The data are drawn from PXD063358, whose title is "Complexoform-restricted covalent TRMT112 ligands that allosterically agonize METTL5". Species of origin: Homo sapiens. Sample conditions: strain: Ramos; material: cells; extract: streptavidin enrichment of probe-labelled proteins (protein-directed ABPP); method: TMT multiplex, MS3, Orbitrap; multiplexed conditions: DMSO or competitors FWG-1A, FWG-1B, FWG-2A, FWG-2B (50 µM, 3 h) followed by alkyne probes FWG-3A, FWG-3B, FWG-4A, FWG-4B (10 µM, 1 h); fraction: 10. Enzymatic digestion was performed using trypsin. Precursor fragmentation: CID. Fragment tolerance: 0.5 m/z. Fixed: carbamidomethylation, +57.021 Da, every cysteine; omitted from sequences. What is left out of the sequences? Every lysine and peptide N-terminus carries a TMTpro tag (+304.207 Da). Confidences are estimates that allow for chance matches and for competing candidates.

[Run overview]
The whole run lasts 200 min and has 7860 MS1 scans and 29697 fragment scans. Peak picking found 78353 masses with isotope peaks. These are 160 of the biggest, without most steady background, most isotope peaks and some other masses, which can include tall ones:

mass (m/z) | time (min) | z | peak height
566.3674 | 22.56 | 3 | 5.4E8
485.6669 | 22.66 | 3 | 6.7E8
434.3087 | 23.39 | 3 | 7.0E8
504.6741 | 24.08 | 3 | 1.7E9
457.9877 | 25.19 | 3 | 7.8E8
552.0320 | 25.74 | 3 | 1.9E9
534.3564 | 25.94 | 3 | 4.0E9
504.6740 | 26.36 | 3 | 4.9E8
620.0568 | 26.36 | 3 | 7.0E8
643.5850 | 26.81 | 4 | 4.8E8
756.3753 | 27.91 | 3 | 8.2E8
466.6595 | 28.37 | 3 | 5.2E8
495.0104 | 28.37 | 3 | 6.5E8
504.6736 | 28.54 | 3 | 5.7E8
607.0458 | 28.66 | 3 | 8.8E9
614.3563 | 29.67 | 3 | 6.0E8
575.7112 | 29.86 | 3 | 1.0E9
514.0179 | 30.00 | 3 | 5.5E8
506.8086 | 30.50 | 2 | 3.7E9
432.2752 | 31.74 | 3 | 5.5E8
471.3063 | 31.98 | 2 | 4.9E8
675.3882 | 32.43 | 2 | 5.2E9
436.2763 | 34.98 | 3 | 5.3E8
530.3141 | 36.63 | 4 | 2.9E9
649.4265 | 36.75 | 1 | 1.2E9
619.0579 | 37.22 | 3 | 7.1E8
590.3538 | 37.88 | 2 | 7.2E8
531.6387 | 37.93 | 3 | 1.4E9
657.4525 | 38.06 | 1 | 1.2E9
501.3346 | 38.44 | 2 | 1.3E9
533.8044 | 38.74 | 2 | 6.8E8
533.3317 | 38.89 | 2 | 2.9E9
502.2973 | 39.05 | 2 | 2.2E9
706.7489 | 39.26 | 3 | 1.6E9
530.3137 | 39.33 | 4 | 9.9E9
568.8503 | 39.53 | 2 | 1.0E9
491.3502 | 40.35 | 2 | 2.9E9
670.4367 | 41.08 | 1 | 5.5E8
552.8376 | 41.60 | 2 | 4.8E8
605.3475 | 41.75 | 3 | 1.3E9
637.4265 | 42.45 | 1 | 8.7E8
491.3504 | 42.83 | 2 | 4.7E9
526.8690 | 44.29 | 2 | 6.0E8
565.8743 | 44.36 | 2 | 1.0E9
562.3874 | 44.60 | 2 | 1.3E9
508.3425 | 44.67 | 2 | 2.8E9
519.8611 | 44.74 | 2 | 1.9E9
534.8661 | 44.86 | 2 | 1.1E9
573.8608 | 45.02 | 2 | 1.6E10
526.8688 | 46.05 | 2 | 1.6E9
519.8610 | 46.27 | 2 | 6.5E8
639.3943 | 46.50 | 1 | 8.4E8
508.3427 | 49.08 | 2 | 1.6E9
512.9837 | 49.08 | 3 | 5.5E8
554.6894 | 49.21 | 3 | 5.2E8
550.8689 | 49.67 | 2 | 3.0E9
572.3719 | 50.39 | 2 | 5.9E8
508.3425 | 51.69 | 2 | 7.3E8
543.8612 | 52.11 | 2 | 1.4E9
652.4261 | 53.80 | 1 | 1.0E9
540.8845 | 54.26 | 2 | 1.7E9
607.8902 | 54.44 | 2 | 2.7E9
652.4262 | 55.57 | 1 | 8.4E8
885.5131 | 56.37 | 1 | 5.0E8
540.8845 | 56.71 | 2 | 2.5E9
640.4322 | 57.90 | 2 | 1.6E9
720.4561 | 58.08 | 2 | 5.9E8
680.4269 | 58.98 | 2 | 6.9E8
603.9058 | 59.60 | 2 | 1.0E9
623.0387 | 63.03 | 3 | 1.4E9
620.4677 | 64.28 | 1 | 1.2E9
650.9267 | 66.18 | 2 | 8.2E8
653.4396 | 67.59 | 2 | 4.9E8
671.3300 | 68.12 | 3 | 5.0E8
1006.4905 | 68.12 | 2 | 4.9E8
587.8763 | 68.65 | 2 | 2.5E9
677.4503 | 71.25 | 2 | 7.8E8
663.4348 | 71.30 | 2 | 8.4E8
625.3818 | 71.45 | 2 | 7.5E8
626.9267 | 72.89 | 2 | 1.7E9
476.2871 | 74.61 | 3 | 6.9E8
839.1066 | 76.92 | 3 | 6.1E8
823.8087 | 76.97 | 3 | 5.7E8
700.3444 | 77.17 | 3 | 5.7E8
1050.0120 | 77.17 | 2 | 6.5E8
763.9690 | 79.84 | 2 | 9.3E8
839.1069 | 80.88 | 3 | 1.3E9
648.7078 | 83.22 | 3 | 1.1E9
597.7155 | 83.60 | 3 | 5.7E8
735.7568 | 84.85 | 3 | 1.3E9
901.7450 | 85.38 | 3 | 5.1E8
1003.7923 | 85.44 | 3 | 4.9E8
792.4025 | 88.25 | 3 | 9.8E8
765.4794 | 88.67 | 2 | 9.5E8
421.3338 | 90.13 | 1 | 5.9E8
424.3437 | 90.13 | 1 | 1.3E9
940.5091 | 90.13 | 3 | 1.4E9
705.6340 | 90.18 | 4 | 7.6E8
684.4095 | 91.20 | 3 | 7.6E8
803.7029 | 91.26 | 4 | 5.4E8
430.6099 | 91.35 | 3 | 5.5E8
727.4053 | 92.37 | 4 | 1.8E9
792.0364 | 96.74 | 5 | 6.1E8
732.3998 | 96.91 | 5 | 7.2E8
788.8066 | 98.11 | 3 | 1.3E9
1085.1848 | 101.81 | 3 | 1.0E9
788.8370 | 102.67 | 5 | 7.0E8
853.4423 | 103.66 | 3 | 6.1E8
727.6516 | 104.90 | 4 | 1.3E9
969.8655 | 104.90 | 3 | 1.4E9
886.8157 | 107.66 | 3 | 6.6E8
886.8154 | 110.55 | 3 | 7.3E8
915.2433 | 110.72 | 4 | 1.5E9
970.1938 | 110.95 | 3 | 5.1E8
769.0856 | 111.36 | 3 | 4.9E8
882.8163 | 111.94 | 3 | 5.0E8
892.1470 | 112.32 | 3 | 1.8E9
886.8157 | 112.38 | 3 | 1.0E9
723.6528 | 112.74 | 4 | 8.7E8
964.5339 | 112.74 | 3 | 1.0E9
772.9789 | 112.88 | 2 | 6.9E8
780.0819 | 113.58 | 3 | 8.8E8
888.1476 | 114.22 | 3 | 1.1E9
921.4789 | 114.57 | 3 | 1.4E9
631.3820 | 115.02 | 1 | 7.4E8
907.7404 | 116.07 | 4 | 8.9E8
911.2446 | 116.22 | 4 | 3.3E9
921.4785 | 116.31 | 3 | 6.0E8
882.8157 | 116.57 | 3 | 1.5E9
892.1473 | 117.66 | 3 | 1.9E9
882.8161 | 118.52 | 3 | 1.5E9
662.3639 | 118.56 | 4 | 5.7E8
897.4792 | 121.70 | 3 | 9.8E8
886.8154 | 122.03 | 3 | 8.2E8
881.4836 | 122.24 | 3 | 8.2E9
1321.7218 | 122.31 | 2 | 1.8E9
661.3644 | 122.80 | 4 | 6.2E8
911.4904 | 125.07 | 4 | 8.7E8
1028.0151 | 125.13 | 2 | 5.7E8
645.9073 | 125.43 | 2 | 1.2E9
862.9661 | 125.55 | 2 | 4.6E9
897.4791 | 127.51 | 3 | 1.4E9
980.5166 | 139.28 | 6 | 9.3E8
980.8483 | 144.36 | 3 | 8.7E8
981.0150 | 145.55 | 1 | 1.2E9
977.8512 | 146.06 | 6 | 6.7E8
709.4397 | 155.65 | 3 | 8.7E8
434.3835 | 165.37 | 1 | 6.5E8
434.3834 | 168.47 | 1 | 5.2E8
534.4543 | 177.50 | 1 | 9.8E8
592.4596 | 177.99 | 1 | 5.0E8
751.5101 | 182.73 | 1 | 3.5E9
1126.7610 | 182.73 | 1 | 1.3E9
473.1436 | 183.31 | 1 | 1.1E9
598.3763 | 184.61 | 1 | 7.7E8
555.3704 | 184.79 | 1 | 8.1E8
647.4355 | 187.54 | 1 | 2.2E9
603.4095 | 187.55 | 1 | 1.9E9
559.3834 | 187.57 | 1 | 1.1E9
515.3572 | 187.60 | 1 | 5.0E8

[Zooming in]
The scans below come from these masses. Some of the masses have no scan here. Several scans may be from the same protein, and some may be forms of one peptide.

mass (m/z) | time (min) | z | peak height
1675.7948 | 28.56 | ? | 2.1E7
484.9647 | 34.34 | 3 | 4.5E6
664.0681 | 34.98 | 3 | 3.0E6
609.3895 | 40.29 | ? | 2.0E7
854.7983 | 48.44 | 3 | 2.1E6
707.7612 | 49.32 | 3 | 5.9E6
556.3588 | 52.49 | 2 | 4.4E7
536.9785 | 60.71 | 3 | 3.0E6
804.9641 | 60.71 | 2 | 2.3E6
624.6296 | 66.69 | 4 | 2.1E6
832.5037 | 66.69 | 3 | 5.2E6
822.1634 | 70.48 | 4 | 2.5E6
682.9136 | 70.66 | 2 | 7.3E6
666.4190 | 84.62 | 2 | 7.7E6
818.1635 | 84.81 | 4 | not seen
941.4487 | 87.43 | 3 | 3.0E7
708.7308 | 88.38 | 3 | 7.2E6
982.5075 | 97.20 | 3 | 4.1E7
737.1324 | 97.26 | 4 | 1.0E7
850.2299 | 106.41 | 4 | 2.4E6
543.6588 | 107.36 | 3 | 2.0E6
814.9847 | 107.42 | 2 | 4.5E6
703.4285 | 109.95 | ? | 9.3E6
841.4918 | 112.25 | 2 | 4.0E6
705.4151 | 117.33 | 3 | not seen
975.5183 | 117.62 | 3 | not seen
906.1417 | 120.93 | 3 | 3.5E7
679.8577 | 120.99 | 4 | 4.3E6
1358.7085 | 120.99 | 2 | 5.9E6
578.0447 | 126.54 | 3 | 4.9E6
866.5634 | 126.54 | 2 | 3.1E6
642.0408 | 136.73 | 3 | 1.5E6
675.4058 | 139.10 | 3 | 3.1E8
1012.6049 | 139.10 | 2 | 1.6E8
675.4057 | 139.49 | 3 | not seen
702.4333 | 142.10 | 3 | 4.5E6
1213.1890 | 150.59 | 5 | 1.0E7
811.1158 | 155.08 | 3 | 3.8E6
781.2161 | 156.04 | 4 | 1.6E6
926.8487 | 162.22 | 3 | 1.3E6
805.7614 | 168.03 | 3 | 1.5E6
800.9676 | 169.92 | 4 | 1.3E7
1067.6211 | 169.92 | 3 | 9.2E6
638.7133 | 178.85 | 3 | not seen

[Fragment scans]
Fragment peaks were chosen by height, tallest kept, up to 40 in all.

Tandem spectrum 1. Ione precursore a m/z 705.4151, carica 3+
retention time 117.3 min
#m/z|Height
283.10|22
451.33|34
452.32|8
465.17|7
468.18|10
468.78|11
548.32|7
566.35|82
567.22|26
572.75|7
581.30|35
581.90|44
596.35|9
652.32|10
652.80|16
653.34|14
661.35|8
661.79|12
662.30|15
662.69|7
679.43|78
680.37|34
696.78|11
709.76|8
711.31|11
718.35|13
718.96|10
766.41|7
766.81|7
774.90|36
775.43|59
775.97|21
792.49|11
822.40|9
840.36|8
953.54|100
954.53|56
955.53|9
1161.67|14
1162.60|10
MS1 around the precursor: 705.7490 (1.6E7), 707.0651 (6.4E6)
Marked peaks:
y1	451.33
y2	566.35
y3	679.43
y4	792.49
y8	1161.67
y8^2	581.30
b3	652.32
b5	840.36
b6	953.54
b10^2	661.79
b11^2	718.35
b12^2	775.43
y2-18	548.32
y3-18	661.35
b5-18	822.40
b10-18^2	652.80
y1 M+1	452.32
y2 M+1	567.22
y3 M+1	680.37
b6 M+1	954.53
y8 M+1	1162.60
Peptide call: SFLSTLPGQSLIDK [99%]
From: DNA-directed RNA polymerase I subunit RPA1 (POLR1A, O95602)

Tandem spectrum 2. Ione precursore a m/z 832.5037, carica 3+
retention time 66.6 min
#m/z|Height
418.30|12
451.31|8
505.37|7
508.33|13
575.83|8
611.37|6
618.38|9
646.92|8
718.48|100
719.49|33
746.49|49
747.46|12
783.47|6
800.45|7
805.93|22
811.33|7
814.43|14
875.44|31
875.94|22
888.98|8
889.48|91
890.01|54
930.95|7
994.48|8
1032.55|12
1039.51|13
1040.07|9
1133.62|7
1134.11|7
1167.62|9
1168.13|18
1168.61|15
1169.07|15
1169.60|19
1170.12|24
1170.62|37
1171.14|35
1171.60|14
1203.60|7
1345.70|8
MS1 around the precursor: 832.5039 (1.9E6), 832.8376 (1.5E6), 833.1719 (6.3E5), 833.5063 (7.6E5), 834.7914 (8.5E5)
Marked peaks:
y1	451.31
y2	508.33
y4	718.48
y5^2	575.83
y6^2	611.37
y7^2	646.92
y10^2	783.47
y12^2	875.44
y15^2	1039.51
b1	418.30
b2	505.37
b3	618.38
b4	746.49
b9	1203.60
b11	1345.70
b12^2	889.48
b14^2	994.48
y4 M+1	719.49
b4 M+1	747.46
Peptide call: LSLQPSSGEAAKPLGK [99%]
From: Pro-interleukin-16 (IL16, Q14005)

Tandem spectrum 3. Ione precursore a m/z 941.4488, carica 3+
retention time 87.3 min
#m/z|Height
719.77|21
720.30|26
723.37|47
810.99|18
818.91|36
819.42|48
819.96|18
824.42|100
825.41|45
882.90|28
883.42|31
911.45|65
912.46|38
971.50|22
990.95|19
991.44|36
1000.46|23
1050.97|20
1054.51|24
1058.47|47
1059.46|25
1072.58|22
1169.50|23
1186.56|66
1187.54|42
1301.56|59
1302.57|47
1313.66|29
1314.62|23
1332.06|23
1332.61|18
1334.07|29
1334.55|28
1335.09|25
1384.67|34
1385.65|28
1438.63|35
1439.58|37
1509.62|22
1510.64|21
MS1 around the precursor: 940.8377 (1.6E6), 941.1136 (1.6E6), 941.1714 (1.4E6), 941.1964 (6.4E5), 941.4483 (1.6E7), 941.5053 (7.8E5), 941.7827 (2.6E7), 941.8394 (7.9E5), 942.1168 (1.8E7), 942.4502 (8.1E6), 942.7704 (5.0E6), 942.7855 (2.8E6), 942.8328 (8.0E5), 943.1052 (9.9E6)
Marked peaks:
y9	911.45
y10	1058.47
y11	1186.56
y12	1301.56
y13	1438.63
y13^2	720.30
y14	1509.62
y19^2	1050.97
b4	723.37
b6	971.50
b7	1072.58
b9	1313.66
b10	1384.67
b12^2	818.91
b13^2	883.42
y11-17	1169.50
b7-18	1054.51
y8 or b5	824.42
b15-18^2 or y18-18^2	990.95
y18^2 or b15^2	1000.46
y9 M+1	912.46
y10 M+1	1059.46
y11 M+1	1187.54
y12 M+1	1302.57
b9 M+1	1314.62
b10 M+1	1385.65
y13 M+1	1439.58
y14 M+1	1510.64
Peptide call: AMTDTFTLQAHDQFSPFSSSSGR [99%]
From: Methylcrotonoyl-CoA carboxylase subunit alpha, mitochondrial (MCCC1, Q96RQ3)

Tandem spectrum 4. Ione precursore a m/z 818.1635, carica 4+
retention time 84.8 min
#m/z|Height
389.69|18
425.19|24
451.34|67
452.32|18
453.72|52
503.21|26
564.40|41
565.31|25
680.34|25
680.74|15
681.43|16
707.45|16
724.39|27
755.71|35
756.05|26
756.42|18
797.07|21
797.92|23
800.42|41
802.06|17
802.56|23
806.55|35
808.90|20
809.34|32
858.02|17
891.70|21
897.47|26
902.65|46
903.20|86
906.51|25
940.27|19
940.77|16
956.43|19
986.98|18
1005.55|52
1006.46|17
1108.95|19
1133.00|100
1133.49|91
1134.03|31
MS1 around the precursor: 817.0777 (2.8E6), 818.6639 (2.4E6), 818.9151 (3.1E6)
Marked peaks:
y1	451.34
y2	564.40
y3	724.39
y17^2	1133.00
y17^3	755.71
b4	707.45
b6^2	425.19
b7	906.51
b8	1005.55
b17^2	986.98
b19^2	1108.95
y1 M+1	452.32
b8 M+1	1006.46
Peptide call: SIMAAAGVPVVEGYHGEDQSDQCLK [90%]
From: Methylcrotonoyl-CoA carboxylase subunit alpha, mitochondrial (MCCC1, Q96RQ3)

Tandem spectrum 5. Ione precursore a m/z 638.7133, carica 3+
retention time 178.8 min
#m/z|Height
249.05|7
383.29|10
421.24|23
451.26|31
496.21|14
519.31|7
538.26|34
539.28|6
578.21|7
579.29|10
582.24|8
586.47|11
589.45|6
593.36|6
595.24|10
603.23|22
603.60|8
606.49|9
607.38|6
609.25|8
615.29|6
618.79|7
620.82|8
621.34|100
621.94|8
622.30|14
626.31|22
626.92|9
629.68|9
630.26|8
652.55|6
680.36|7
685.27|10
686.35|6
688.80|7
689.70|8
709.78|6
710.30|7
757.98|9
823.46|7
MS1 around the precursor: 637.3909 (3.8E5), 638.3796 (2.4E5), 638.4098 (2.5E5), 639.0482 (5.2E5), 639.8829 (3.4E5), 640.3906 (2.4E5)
Marked peaks: nothing assigned
Peptide call: no peptide assigned

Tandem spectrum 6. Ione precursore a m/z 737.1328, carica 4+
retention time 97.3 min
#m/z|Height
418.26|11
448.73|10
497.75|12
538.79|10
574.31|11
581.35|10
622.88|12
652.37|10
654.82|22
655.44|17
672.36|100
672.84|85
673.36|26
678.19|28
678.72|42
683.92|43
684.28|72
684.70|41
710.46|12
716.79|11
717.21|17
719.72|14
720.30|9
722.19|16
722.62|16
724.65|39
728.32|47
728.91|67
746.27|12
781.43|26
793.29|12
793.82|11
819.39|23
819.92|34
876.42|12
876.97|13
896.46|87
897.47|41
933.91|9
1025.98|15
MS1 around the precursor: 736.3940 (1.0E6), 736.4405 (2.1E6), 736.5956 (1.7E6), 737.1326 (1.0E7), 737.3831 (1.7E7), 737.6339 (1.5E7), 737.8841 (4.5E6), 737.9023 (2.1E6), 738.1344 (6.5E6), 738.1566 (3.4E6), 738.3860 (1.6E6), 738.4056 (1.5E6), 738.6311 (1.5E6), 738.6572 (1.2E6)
Marked peaks:
y6	710.46
y10^2	538.79
y11^2	574.31
y13^2	672.36
y14^2	746.27
y15^2	819.92
y16^2	876.97
y17^2	933.91
y17^3	622.88
y19^2	1025.98
y19^3	684.28
y20^3	722.62
b1	418.26
b2	581.35
b3	652.37
b4	781.43
b5	896.46
y13^3 or b5^2	448.73
b5 M+1	897.47
Peptide call: IYAEDPSNNFM(ox)PVAGPLVHLSTPR [99%]
From: Methylcrotonoyl-CoA carboxylase subunit alpha, mitochondrial (MCCC1, Q96RQ3)

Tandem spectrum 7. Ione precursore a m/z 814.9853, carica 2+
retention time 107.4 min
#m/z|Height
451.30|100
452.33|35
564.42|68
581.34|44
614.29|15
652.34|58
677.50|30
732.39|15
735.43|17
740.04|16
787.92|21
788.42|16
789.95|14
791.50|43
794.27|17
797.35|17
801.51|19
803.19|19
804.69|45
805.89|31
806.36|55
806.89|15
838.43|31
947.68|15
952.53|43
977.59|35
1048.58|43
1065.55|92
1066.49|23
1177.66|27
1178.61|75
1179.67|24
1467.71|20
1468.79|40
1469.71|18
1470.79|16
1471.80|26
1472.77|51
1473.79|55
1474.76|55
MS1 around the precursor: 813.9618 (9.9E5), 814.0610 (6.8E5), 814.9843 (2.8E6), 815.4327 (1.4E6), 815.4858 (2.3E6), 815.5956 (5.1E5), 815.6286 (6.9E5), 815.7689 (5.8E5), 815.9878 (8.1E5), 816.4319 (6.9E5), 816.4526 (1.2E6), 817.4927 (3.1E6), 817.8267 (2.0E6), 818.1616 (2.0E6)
Marked peaks:
y1	451.30
y2	564.42
y3	677.50
y4	791.50
y5	977.59
y6	1048.58
y7	1177.66
b2	581.34
b3	652.34
b4	838.43
b5	952.53
b6	1065.55
b7	1178.61
b6 M+1	1066.49
b7 M+1	1179.67
Peptide call: FEAWNIIK [99%]
From: Pro-interleukin-16 (IL16, Q14005)

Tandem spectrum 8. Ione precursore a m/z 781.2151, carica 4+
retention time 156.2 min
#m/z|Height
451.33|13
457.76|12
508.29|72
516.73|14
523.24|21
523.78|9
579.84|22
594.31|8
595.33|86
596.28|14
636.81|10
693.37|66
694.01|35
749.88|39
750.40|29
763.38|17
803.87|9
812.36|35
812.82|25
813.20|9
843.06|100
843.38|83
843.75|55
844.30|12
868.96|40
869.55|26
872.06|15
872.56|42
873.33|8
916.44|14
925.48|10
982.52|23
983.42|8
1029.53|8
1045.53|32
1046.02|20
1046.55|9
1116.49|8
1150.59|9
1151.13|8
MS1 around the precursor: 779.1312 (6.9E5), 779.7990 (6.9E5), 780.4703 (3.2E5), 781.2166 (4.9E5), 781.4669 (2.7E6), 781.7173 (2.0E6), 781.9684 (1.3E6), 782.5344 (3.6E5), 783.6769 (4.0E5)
Marked peaks:
y1	451.33
y2	508.29
y3	595.33
y7^2	516.73
y12^2	812.36
y13^2	868.96
y14^2	925.48
y15^2	982.52
b9^2	636.81
b11^2	749.88
b16^2	1046.02
b18^2	1150.59
y13^3 or b8^2	579.84
y16^3 or b10^2	693.37
y3 M+1	596.28
Peptide call: QVVSTLLINIIPEDHIPLNLSGK [90%]
From: DNA-directed RNA polymerase I subunit RPA1 (POLR1A, O95602)

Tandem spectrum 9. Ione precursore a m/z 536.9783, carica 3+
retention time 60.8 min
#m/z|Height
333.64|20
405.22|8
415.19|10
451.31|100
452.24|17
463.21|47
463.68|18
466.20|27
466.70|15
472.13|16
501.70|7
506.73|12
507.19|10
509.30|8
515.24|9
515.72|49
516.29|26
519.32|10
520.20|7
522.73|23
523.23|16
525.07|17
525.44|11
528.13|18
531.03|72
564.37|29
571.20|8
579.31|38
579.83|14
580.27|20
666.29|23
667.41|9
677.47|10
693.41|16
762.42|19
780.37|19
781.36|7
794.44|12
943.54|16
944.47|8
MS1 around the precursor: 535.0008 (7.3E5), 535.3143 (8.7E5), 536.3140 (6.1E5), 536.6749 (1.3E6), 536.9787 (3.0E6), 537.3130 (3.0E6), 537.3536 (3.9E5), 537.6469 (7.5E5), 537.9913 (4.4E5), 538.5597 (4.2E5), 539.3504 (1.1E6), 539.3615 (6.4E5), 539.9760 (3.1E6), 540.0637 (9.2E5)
Marked peaks:
y1	451.31
y2	579.31
y3	666.29
y3^2	333.64
y6^2	515.24
b4	693.41
b5	780.37
b6	943.54
b5-18	762.42
b6-18^2	463.21
a2	405.22
y4^2 or b2-18	415.19
b8^2 or y7-18^2	579.83
precursor-18^3	531.03
y1 M+1	452.24
y3 M+1	667.41
b5 M+1	781.36
b6 M+1	944.47
Peptide call: GAFLSYSQK [99%]
From: DNA-directed RNA polymerase I subunit RPA1 (POLR1A, O95602)

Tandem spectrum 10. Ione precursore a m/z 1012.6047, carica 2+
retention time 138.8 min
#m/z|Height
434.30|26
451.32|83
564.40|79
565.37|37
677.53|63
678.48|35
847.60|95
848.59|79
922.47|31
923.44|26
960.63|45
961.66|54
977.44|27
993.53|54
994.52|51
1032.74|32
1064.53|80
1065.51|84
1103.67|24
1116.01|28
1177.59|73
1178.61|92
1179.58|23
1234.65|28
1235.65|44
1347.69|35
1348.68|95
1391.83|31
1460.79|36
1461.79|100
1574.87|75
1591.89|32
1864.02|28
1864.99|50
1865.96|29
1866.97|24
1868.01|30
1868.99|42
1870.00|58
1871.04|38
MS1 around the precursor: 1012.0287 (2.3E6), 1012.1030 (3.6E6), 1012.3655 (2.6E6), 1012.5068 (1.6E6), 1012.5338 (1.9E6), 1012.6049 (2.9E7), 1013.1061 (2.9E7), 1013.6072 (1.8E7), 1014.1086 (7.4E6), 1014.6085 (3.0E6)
Marked peaks:
y1	451.32
y2	564.40
y3	677.53
y5	847.60
y6	960.63
b5	922.47
b6	993.53
b7	1064.53
b8	1177.59
b9	1234.65
b10	1347.69
b11	1460.79
b1 or y1-17	434.30
y2 M+1	565.37
y3 M+1	678.48
Peptide call: ESLCQAALGLILK [99%]
From: Methylcrotonoyl-CoA carboxylase subunit alpha, mitochondrial (MCCC1, Q96RQ3)

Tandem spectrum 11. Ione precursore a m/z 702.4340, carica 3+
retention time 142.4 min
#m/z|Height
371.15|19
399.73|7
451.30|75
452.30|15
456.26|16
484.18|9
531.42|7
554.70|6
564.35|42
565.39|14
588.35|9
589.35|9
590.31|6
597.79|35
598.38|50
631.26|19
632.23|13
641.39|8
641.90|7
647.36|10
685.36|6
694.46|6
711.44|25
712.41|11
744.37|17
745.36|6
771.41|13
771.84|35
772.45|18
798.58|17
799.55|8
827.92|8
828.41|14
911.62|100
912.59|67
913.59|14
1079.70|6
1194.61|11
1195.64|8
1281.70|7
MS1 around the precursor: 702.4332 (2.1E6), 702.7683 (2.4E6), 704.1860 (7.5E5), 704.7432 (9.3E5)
Marked peaks:
y1	451.30
y2	564.35
y3	711.44
y8	1194.61
y8^2	597.79
b3	588.35
b4	685.36
b5	798.58
b5^2	399.73
b6	911.62
b6^2	456.26
b8	1079.70
b10	1281.70
b10^2	641.39
b12^2	771.84
b13^2	828.41
y3-17	694.46
y1 M+1	452.30
y2 M+1	565.39
y3 M+1	712.41
b5 M+1	799.55
b6 M+1	912.59
y8 M+1	1195.64
Peptide call: LLGPLLPASDLM(ox)LK [99%]
From: Glucocorticoid-induced transcript 1 protein (GLCCI1, Q86VQ1)

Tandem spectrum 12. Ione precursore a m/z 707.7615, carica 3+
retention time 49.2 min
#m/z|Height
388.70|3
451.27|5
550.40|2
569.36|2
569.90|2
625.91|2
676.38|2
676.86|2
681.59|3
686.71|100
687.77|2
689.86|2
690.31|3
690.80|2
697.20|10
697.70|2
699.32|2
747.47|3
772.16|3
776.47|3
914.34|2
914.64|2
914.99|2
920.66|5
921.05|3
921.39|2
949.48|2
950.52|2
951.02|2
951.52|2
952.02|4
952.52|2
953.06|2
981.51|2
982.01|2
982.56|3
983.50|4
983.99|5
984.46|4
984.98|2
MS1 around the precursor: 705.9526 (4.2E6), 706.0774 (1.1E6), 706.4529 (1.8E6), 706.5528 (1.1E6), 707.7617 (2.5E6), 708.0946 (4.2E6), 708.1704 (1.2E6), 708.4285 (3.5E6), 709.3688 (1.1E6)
Marked peaks:
y8	984.46
b5^2	569.36
b6^2	625.91
b3-17	920.66
Peptide call: KVTTVIQNPM(ox)PIR [90%]
From: B-cell receptor CD22 (CD22, P20273)

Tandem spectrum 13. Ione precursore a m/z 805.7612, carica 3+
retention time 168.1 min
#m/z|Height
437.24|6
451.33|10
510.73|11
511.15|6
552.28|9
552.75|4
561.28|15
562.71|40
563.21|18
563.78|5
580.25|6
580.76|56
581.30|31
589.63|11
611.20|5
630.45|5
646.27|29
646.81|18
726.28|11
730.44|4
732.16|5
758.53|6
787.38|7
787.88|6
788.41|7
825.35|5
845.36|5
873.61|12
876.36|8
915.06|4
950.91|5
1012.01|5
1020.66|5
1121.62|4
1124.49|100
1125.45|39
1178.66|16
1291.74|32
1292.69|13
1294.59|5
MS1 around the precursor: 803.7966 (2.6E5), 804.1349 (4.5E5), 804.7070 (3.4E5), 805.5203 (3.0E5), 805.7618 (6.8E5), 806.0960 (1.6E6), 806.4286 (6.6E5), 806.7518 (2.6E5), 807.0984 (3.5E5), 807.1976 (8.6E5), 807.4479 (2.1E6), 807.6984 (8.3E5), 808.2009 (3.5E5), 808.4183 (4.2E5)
Marked peaks:
y5	611.20
y6	726.28
y7	825.35
y10	1124.49
y10^2	562.71
y12	1294.59
b3	630.45
b4	758.53
b5	873.61
b6	1020.66
b6^2	510.73
b7	1121.62
b7^2	561.28
b8	1178.66
b9	1291.74
b9^2	646.27
b16^2	1012.01
y10 M+1	1125.45
b9 M+1	1292.69
Peptide call: VLLQDFTGIPAMVDFAAM(ox)R [99%]
From: Iron-responsive element-binding protein 2 (IREB2, P48200)

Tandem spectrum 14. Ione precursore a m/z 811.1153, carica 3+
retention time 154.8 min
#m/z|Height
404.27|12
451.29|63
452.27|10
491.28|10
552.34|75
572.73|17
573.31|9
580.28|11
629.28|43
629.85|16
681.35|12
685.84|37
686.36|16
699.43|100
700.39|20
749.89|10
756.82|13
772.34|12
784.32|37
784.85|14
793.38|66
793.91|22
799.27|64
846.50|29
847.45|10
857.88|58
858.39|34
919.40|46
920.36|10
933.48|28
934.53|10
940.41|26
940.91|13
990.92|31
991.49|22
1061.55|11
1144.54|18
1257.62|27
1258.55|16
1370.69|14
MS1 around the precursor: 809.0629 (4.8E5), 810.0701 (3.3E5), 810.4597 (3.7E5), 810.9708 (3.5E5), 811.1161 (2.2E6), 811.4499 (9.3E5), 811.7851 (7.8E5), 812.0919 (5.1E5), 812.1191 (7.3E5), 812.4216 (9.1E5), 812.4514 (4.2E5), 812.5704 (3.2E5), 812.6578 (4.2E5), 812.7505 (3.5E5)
Marked peaks:
y1	451.29
y2	552.34
y3	699.43
y4	846.50
y5	933.48
y6	1061.55
y11^2	756.82
b1	404.27
b2	491.28
b6	919.40
b9	1144.54
b9^2	572.73
b10	1257.62
b10^2	629.28
b11	1370.69
b11^2	685.84
b12^2	749.89
b13^2	793.38
b15^2	940.41
b16^2	990.92
y3-18	681.35
b13-18^2	784.32
b14-18^2	857.88
y1 M+1	452.27
y3 M+1	700.39
y4 M+1	847.45
b6 M+1	920.36
y5 M+1	934.53
b10 M+1	1258.55
Peptide call: VSPDDTPGAILQSFFTK [99%]
From: Phosphatidylinositol 4,5-bisphosphate 3-kinase catalytic subunit gamma isoform (PIK3CG, P48736)

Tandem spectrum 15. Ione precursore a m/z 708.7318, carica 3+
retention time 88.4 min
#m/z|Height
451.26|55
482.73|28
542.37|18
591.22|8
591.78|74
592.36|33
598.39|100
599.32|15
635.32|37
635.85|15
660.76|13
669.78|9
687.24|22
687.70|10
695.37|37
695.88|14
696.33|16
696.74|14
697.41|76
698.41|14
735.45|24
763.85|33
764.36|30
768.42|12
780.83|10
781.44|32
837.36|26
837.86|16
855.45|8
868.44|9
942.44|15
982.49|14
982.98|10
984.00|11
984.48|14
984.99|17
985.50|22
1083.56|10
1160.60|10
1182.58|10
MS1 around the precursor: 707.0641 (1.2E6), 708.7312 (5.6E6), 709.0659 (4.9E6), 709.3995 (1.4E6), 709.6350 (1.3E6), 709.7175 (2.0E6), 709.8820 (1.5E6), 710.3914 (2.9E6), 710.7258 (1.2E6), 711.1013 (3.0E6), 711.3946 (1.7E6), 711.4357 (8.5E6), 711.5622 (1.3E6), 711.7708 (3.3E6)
Marked peaks:
y1	451.26
y2	598.39
y3	697.41
y4	768.42
y5	855.45
y6	942.44
b4	781.44
b5	868.44
b7	1083.56
b7^2	542.37
b8	1182.58
b8^2	591.78
b9^2	635.32
b12^2	763.85
b13^2 or y5-18	837.36
y2 M+1	599.32
y3 M+1	698.41
Peptide call: LYSISSQVSSAVM(ox)K [99%]
From: Pro-interleukin-16 (IL16, Q14005)

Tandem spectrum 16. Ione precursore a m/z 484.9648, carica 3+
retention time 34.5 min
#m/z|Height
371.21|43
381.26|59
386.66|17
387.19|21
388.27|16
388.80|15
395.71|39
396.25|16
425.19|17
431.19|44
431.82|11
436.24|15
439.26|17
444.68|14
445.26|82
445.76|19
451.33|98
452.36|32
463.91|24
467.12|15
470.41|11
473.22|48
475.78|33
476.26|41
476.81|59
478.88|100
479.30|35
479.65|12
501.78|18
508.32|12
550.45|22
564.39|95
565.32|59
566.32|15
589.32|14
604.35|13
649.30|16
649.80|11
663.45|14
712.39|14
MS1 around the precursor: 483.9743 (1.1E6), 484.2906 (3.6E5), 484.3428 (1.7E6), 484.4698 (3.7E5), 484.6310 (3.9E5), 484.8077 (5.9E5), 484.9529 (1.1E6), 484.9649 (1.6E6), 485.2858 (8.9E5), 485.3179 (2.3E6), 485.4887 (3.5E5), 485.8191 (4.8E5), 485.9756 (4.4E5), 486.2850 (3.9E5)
Marked peaks:
y1	451.33
y2	564.39
y3	663.45
b2	589.32
b4^2	395.71
b5^2	445.26
b6^2 or y6^2	501.78
precursor-18^3	479.30
Peptide call: FHSNVLK [99%]
From: Zinc finger BED domain-containing protein 4 (ZBED4, O75132)

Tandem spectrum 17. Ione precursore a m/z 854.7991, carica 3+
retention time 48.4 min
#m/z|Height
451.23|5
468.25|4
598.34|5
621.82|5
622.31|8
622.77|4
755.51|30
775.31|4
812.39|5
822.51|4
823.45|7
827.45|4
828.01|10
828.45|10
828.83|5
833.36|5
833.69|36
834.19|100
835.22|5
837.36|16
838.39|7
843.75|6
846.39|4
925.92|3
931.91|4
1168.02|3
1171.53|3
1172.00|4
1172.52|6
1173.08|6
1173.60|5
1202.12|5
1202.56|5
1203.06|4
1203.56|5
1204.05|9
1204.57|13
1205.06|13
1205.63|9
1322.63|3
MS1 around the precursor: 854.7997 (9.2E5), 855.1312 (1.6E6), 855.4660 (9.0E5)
Marked peaks:
y1	451.23
b1	468.25
b10^2	828.45
Peptide call: YASSPKPNNSYM(ox)FK [90%]
From: Glucocorticoid-induced transcript 1 protein (GLCCI1, Q86VQ1)

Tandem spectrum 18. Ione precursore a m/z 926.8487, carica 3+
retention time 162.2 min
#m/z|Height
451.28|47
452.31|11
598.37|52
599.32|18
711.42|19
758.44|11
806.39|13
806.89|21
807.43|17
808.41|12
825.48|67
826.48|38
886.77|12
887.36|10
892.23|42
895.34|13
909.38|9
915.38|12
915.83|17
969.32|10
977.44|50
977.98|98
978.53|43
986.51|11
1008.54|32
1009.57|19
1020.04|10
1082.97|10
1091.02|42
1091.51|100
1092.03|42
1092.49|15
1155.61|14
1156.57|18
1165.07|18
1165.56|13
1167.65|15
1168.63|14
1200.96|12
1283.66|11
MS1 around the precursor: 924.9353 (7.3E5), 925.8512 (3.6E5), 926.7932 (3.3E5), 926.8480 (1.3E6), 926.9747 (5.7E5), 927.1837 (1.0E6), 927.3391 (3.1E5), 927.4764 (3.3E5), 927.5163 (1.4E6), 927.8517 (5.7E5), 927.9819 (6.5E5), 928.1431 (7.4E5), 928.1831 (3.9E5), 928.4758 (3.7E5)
Marked peaks:
y1	451.28
y2	598.37
y3	711.42
y4	825.48
y7	1167.65
b5	895.34
b6	1008.54
b7	1155.61
b8	1283.66
b11^2	806.89
b14^2	977.98
b16^2	1091.51
b17^2	1165.07
y4-18	807.43
y1 M+1	452.31
y2 M+1	599.32
y4 M+1	826.48
b6 M+1	1009.57
y7 M+1	1168.63
Peptide call: TINDFLFQSQIDNINLFK [99%]
From: ATP-dependent DNA helicase DDX11 (DDX11, Q96FC9) (or a close relative)

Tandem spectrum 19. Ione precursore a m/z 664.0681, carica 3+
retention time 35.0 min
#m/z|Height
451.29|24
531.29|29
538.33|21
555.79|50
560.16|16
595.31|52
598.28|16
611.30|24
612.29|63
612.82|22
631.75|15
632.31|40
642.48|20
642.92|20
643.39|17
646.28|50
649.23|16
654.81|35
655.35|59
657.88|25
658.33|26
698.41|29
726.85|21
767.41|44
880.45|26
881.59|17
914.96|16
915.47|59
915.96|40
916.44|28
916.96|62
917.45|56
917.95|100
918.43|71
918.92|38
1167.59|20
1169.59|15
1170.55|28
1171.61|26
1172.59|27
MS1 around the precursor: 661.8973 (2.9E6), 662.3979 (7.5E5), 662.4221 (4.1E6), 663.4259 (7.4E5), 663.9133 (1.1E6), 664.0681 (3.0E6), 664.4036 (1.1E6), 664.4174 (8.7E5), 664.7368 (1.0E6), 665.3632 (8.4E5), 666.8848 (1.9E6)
Marked peaks:
y1	451.29
y2	538.33
y3	595.31
y5	767.41
y6	880.45
b4^2	555.79
b5^2	612.29
b7^2	698.41
b8^2	726.85
precursor-18^3	658.33
y6 M+1	881.59
Peptide call: KNMQLTAGSK [99%]
From: Pre-mRNA-splicing factor SPF27 (BCAS2, O75934)

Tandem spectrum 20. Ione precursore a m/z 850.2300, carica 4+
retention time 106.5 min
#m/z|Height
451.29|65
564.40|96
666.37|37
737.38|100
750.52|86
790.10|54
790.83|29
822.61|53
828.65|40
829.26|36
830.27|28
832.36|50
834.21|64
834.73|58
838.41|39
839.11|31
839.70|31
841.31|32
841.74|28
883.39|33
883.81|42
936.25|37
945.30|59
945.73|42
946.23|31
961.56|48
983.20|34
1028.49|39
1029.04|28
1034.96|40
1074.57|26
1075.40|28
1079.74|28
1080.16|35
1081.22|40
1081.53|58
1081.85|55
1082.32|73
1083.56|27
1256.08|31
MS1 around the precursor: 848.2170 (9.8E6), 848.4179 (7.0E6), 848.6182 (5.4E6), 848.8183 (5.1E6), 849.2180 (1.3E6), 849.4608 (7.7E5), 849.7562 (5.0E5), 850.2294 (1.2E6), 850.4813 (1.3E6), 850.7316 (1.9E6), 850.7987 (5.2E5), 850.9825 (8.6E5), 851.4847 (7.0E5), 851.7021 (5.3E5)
Marked peaks:
y1	451.29
y2	564.40
y3	750.52
b6	961.56
b14^2	1028.49
b18^2	1256.08
b19^3	883.81
y13-17^2 or y13-18^2	1074.57
Peptide call: IQQSTVGNTGAFKDEVLNHWLK [90%]
From: Phosphatidylinositol 4,5-bisphosphate 3-kinase catalytic subunit gamma isoform (PIK3CG, P48736)

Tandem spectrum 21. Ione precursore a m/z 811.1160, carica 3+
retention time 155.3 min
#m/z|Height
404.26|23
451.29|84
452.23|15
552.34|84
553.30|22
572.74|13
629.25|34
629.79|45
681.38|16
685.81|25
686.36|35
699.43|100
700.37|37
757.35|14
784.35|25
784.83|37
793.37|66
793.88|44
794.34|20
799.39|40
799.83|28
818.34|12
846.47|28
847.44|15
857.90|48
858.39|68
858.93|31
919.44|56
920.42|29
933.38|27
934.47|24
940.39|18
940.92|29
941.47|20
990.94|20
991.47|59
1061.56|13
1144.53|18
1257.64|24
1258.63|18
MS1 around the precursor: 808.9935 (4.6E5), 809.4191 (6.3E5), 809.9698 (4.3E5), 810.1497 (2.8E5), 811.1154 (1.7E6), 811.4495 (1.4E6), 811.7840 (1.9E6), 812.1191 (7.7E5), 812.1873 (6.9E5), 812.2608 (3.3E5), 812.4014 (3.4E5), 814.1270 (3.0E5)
The same precursor as scan 14 and at about the same time. Recurring here: scan 14's b10, b13^2, y1, y2, y3, y4, y5 and y6.
Marked peaks:
y1	451.29
y2	552.34
y3	699.43
y4	846.47
y5	933.38
y6	1061.56
y11^2	757.35
b1	404.26
b5	818.34
b6	919.44
b9	1144.53
b9^2	572.74
b10	1257.64
b10^2	629.79
b11^2	686.36
b13^2	793.37
b15^2	940.92
b16^2	991.47
y3-18	681.38
b13-18^2	784.35
b14-18^2	857.90
y1 M+1	452.23
y2 M+1	553.30
y3 M+1	700.37
y4 M+1	847.44
b6 M+1	920.42
b10 M+1	1258.63
Peptide call: VSPDDTPGAILQSFFTK [99%]
From: Phosphatidylinositol 4,5-bisphosphate 3-kinase catalytic subunit gamma isoform (PIK3CG, P48736)

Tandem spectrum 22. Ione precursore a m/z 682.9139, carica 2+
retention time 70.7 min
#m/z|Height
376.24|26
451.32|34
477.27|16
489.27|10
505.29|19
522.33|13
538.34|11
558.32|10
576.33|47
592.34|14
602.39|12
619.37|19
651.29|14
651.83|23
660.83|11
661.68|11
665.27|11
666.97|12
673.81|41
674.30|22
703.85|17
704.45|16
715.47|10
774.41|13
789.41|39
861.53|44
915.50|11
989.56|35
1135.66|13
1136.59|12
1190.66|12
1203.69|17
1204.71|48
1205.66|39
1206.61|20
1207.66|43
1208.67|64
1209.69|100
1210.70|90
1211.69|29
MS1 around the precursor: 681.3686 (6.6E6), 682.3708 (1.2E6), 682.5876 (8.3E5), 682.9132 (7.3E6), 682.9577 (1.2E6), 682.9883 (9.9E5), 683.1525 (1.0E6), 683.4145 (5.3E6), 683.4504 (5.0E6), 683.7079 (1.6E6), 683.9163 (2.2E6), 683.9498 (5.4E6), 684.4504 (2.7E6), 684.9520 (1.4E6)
Marked peaks:
y6	789.41
y8	989.56
b1	376.24
b2	477.27
b3	576.33
b8	1190.66
b3-18	558.32
precursor-18^2	673.81
Peptide call: ATVPYQLLR [95%]
From: Glucocorticoid-induced transcript 1 protein (GLCCI1, Q86VQ1)

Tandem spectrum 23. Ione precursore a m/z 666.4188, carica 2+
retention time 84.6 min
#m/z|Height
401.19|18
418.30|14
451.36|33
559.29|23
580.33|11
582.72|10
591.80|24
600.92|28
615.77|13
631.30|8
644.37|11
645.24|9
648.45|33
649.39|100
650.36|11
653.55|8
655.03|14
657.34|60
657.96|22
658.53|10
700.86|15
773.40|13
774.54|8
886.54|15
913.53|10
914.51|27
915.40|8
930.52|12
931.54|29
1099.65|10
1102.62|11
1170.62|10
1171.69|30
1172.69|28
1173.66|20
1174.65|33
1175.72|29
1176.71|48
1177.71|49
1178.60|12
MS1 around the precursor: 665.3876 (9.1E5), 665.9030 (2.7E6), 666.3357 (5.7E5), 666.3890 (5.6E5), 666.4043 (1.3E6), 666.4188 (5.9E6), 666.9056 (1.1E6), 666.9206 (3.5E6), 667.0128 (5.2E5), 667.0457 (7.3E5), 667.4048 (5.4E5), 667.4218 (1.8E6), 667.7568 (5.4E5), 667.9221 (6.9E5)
Marked peaks:
y5	559.29
y8	914.51
b1	418.30
b4	773.40
b5	886.54
precursor-18^2	657.34
y8 M+1	915.40
Peptide call: LQQVLTGLR [98%]
From: Tubulin-specific chaperone D (TBCD, Q9BTW9)

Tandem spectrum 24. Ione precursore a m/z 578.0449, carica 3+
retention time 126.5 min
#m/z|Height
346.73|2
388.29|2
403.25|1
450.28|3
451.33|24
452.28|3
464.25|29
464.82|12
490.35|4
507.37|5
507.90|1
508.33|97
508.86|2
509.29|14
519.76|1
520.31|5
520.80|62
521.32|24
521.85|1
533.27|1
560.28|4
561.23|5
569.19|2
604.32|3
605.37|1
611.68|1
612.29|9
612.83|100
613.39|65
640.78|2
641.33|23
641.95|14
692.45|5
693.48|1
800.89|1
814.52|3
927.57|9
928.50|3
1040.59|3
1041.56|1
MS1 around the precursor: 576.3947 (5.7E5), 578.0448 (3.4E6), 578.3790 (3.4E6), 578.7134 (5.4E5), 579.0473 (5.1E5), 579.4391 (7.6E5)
Marked peaks:
y1	451.33
y2	508.33
y4	692.45
b3	604.32
b5	814.52
b6	927.57
b6^2	464.25
b7	1040.59
b7^2	520.80
b9^2	612.83
b10^2	641.33
y2-18	490.35
y7-18^2	507.37
y1 M+1	452.28
b3 M+1	605.37
y4 M+1	693.48
b6 M+1	928.50
b7 M+1	1041.56
Peptide call: EGIPLIILAGK [99%]
From: Iron-responsive element-binding protein 2 (IREB2, P48200)

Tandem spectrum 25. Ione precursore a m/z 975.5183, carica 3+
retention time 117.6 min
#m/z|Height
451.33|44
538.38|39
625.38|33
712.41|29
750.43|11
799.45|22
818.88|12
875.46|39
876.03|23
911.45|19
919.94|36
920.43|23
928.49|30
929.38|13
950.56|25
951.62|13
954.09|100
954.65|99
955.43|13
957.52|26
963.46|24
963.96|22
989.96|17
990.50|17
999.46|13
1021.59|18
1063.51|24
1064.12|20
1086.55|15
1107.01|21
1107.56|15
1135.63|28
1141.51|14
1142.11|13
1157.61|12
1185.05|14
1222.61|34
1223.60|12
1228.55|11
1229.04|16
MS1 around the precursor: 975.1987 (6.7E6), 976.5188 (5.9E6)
Marked peaks:
y1	451.33
y2	538.38
y3	625.38
y4	712.41
y5	799.45
y6	928.49
y7	999.46
y8	1086.55
y9	1157.61
b5	750.43
b7	950.56
b8	1021.59
b9	1135.63
b10	1222.61
b16^2	919.94
b17^2	963.46
b19^2	1063.51
b20^2	1107.01
b15-18^2	875.46
b17-18^2	954.65
y6 M+1	929.38
b7 M+1	951.62
b10 M+1	1223.60
Peptide call: GFLGASLANSPYATLASAESSSSK [99%]
From: Zinc finger BED domain-containing protein 4 (ZBED4, O75132)

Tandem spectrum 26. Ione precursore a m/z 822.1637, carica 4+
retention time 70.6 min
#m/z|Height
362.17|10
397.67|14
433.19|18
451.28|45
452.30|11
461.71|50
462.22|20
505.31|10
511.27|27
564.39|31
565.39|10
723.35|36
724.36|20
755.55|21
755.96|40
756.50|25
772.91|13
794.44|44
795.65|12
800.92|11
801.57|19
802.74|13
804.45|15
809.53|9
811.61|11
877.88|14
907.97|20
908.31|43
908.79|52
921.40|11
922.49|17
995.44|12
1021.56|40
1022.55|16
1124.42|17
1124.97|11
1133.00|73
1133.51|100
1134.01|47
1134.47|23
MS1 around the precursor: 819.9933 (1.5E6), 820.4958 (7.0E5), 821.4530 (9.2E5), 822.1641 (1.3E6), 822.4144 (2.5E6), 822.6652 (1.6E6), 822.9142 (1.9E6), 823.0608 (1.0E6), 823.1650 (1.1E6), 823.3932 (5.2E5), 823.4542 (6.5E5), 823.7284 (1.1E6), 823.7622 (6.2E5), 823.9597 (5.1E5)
Against scan 4, the neutral mass is about 16.00 Da heavier. The peaks in common include scan 4's y1, y2 and y17^3. Moved by the same mass, divided by the ion's charge: scan 4's b7 to 922.49, b8 to 1021.56, b17^2 to 995.44.
Marked peaks:
y1	451.28
y2	564.39
y17^2	1133.51
y17^3	755.96
b2	505.31
b5	794.44
b5^2	397.67
b7	922.49
b7^2	461.71
b8	1021.56
b8^2	511.27
b17^2	995.44
b4 or b12^2	723.35
y13^2 or b16-18^2	921.40
y1 M+1	452.30
y2 M+1	565.39
b8 M+1	1022.55
Peptide call: SIM(ox)AAAGVPVVEGYHGEDQSDQCLK [90%]
From: Methylcrotonoyl-CoA carboxylase subunit alpha, mitochondrial (MCCC1, Q96RQ3)

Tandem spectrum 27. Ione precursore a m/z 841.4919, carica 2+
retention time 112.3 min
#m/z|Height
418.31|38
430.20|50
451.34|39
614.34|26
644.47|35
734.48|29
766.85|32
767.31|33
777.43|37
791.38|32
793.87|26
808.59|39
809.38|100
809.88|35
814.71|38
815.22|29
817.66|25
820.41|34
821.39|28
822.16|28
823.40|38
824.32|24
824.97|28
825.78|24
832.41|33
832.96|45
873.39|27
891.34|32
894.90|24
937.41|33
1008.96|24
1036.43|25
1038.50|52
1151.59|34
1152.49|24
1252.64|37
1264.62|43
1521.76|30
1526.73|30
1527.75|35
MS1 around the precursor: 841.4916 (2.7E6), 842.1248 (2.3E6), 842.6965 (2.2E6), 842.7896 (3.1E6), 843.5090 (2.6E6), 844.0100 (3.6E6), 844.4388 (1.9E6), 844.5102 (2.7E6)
Marked peaks:
y4	430.20
y9	891.34
y10	1038.50
y11	1151.59
y12	1264.62
b1	418.31
b3	644.47
b4	791.38
b7	1036.43
b9	1252.64
y9-18	873.39
precursor-18^2	832.41
y11 M+1	1152.49
Peptide call: LLLFSSATDAAIR [99%]
From: Transducin beta-like protein 3 (TBL3, Q12788)

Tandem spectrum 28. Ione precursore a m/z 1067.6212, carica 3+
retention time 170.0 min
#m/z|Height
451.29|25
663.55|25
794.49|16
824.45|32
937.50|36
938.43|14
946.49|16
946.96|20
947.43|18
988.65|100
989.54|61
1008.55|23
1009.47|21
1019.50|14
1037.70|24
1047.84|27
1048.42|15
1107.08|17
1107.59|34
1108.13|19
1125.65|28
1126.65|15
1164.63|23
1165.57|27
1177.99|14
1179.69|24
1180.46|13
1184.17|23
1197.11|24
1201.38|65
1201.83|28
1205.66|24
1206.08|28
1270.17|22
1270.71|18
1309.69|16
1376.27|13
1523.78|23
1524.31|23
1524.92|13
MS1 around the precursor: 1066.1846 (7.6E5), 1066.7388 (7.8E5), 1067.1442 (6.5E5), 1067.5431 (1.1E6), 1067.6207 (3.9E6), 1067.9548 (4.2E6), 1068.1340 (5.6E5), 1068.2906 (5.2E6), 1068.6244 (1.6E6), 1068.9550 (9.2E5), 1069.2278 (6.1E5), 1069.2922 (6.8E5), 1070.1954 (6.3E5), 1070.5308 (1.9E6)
Marked peaks:
y1	451.29
y3	663.55
y6	988.65
y7	1125.65
y9	1309.69
y15^2	947.43
y17^2	1019.50
b4	824.45
b5	937.50
b6	1008.55
b8	1164.63
b16^2	946.49
b19^2	1107.59
b22^2	1270.17
b24^2	1376.27
b5 M+1	938.43
y6 M+1	989.54
y7 M+1	1126.65
Peptide call: YENLIAGVSGGVLSNLALHPLDLVK [90%]
From: Solute carrier family 25 member 32 (SLC25A32, Q9H2D1)

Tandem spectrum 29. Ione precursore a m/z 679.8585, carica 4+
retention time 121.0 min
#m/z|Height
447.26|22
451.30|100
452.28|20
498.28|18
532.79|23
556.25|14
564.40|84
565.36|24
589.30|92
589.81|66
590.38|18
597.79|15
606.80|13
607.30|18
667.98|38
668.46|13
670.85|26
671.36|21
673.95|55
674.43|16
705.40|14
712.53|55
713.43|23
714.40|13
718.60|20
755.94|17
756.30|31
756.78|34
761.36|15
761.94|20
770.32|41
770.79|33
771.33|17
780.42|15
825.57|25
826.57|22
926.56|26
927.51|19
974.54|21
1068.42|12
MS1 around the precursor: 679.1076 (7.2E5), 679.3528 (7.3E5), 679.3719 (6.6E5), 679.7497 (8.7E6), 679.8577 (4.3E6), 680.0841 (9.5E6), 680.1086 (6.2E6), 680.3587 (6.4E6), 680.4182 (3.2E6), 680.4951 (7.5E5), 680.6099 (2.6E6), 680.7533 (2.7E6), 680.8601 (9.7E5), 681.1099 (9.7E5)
Marked peaks:
y1	451.30
y2	564.40
y10^2	770.32
b4	780.42
b9^2	670.85
b10-18^2	705.40
y1 M+1	452.28
y2 M+1	565.36
Peptide call: TFQVLGNLYSEGDCTYLK [90%]
From: Methylcrotonoyl-CoA carboxylase subunit alpha, mitochondrial (MCCC1, Q96RQ3)

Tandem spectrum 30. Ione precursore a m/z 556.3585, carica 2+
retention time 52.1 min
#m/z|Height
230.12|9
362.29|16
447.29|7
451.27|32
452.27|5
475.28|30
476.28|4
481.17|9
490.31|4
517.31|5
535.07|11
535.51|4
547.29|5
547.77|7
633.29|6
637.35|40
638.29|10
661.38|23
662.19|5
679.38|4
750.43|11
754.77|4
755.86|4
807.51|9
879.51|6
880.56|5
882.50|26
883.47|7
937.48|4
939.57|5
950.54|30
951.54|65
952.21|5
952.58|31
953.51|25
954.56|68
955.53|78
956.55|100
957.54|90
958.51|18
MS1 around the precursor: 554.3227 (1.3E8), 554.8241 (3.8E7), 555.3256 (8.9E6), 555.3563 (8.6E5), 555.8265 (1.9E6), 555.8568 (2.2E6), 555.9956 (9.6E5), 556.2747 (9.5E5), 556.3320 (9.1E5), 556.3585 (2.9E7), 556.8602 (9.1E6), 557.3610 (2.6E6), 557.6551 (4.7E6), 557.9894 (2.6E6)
Marked peaks: nothing assigned
Peptide call: none found

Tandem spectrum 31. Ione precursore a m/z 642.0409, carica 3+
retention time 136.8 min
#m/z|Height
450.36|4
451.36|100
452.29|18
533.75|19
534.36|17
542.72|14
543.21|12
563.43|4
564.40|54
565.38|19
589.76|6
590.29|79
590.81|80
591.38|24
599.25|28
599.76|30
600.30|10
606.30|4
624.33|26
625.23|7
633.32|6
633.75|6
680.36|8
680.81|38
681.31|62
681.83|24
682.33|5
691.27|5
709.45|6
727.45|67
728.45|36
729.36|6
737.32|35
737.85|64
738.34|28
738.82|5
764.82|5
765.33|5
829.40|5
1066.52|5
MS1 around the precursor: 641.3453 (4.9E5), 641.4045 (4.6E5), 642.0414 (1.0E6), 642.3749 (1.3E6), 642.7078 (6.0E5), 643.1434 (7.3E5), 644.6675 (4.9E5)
Marked peaks:
y1	451.36
y2	564.40
y3	727.45
b7^2	542.72
b8^2	599.76
b9^2	681.31
b10^2	737.85
y3-18	709.45
b7-18	1066.52
b7-18^2	533.75
b8-18^2	590.29
a3	624.33
y1 M+1	452.29
y2 M+1	565.38
y3 M+1	728.45
Peptide call: SFIAEMTIYIK [90%]
From: ATP-dependent RNA helicase A (DHX9, Q08211)

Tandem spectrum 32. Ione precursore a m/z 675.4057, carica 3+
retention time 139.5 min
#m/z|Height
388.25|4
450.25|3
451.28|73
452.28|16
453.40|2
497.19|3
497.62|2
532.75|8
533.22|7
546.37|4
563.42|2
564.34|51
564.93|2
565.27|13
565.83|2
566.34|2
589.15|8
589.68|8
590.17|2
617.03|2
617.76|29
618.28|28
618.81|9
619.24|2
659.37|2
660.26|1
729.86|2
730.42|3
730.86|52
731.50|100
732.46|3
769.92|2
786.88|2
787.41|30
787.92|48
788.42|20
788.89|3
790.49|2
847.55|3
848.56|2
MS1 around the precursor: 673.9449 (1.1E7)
Same neutral mass as scan 10, in a different charge state. The peaks in common include that scan's y1, y2 and y5.
Marked peaks:
y1	451.28
y2	564.34
y5	847.55
b6^2	497.19
b7^2	532.75
b8^2	589.68
b9^2	617.76
b11^2	730.86
b12^2	787.92
y2-18	546.37
y3-18	659.37
y1 M+1	452.28
y5 M+1	848.56
Peptide call: ESLCQAALGLILK [90%]
From: Methylcrotonoyl-CoA carboxylase subunit alpha, mitochondrial (MCCC1, Q96RQ3)

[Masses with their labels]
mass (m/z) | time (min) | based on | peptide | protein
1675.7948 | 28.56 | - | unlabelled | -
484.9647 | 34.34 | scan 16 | FHSNVLK | ZBED4
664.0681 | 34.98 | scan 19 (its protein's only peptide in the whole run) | KNMQLTAGSK | BCAS2 (rests on one peptide)
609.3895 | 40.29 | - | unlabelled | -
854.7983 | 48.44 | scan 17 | YASSPKPNNSYM(ox)FK | GLCCI1
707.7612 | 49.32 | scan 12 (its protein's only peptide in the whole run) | KVTTVIQNPM(ox)PIR | CD22 (rests on one peptide)
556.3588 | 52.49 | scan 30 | unlabelled | -
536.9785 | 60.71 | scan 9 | GAFLSYSQK | POLR1A
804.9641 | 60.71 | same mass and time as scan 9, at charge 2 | GAFLSYSQK | POLR1A
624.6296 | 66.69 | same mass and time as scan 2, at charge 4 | LSLQPSSGEAAKPLGK | IL16
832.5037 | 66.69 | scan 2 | LSLQPSSGEAAKPLGK | IL16
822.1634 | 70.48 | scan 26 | SIM(ox)AAAGVPVVEGYHGEDQSDQCLK | MCCC1
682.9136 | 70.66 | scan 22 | ATVPYQLLR | GLCCI1
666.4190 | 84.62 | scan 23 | LQQVLTGLR | TBCD
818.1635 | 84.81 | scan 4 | SIMAAAGVPVVEGYHGEDQSDQCLK | MCCC1
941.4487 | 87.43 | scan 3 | AMTDTFTLQAHDQFSPFSSSSGR | MCCC1
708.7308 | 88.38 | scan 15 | LYSISSQVSSAVM(ox)K | IL16
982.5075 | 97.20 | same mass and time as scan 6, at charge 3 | IYAEDPSNNFM(ox)PVAGPLVHLSTPR | MCCC1
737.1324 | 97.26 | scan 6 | IYAEDPSNNFM(ox)PVAGPLVHLSTPR | MCCC1
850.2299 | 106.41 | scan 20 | IQQSTVGNTGAFKDEVLNHWLK | PIK3CG
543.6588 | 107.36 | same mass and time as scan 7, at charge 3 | FEAWNIIK | IL16
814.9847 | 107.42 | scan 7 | FEAWNIIK | IL16
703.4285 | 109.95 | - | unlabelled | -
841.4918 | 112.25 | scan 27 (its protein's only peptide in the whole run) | LLLFSSATDAAIR | TBL3 (rests on one peptide)
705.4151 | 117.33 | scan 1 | SFLSTLPGQSLIDK | POLR1A
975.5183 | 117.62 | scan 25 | GFLGASLANSPYATLASAESSSSK | ZBED4
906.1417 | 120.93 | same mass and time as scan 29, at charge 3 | TFQVLGNLYSEGDCTYLK | MCCC1
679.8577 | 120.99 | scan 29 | TFQVLGNLYSEGDCTYLK | MCCC1
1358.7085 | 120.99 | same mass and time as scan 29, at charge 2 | TFQVLGNLYSEGDCTYLK | MCCC1
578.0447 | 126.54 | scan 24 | EGIPLIILAGK | IREB2
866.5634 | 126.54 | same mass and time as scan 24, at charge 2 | EGIPLIILAGK | IREB2
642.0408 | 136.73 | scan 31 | SFIAEMTIYIK | DHX9
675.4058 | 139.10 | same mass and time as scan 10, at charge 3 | ESLCQAALGLILK | MCCC1
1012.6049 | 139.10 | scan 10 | ESLCQAALGLILK | MCCC1
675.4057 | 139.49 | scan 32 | ESLCQAALGLILK | MCCC1
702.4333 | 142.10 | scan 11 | LLGPLLPASDLM(ox)LK | GLCCI1
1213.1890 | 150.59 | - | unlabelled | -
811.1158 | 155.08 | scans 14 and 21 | VSPDDTPGAILQSFFTK | PIK3CG
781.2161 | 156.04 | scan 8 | QVVSTLLINIIPEDHIPLNLSGK | POLR1A
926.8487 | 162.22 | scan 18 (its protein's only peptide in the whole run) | TINDFLFQSQIDNINLFK | DDX11 (or a close relative) (rests on one peptide)
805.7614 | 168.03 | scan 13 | VLLQDFTGIPAMVDFAAM(ox)R | IREB2
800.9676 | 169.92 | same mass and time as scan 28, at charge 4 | YENLIAGVSGGVLSNLALHPLDLVK | SLC25A32
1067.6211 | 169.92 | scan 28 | YENLIAGVSGGVLSNLALHPLDLVK | SLC25A32
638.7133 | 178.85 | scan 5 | unlabelled | -

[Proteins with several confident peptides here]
- Scans 1, 8 and 9: 3 peptides of DNA-directed RNA polymerase I subunit RPA1 (POLR1A, O95602). These scans cover residues 373-386, 686-708 and 1087-1095 of its 1720 residues.
- Scans 2, 7 and 15: 3 peptides of Pro-interleukin-16 (IL16, Q14005). These scans cover residues 862-877, 987-1000 and 1298-1305 of its 1332 residues.
- Scans 3, 4, 6, 10, 26, 29 and 32: 5 peptides of Methylcrotonoyl-CoA carboxylase subunit alpha, mitochondrial (MCCC1, Q96RQ3). These scans cover residues 168-192, 386-409, 506-518, 521-543 and 582-599 of its 725 residues.
- Scans 11, 17 and 22: 3 peptides of Glucocorticoid-induced transcript 1 protein (GLCCI1, Q86VQ1). These scans cover residues 66-74, 403-416 and 465-478 of its 547 residues.
- Scans 13 and 24: 2 peptides of Iron-responsive element-binding protein 2 (IREB2, P48200). These scans cover residues 85-103 and 837-847 of its 963 residues.
- Scans 14, 20 and 21: 2 peptides of Phosphatidylinositol 4,5-bisphosphate 3-kinase catalytic subunit gamma isoform (PIK3CG, P48736). These scans cover residues 235-251 and 891-912 of its 1102 residues.
- Scans 16 and 25: 2 peptides of Zinc finger BED domain-containing protein 4 (ZBED4, O75132). These scans cover residues 514-537 and 607-613 of its 1171 residues.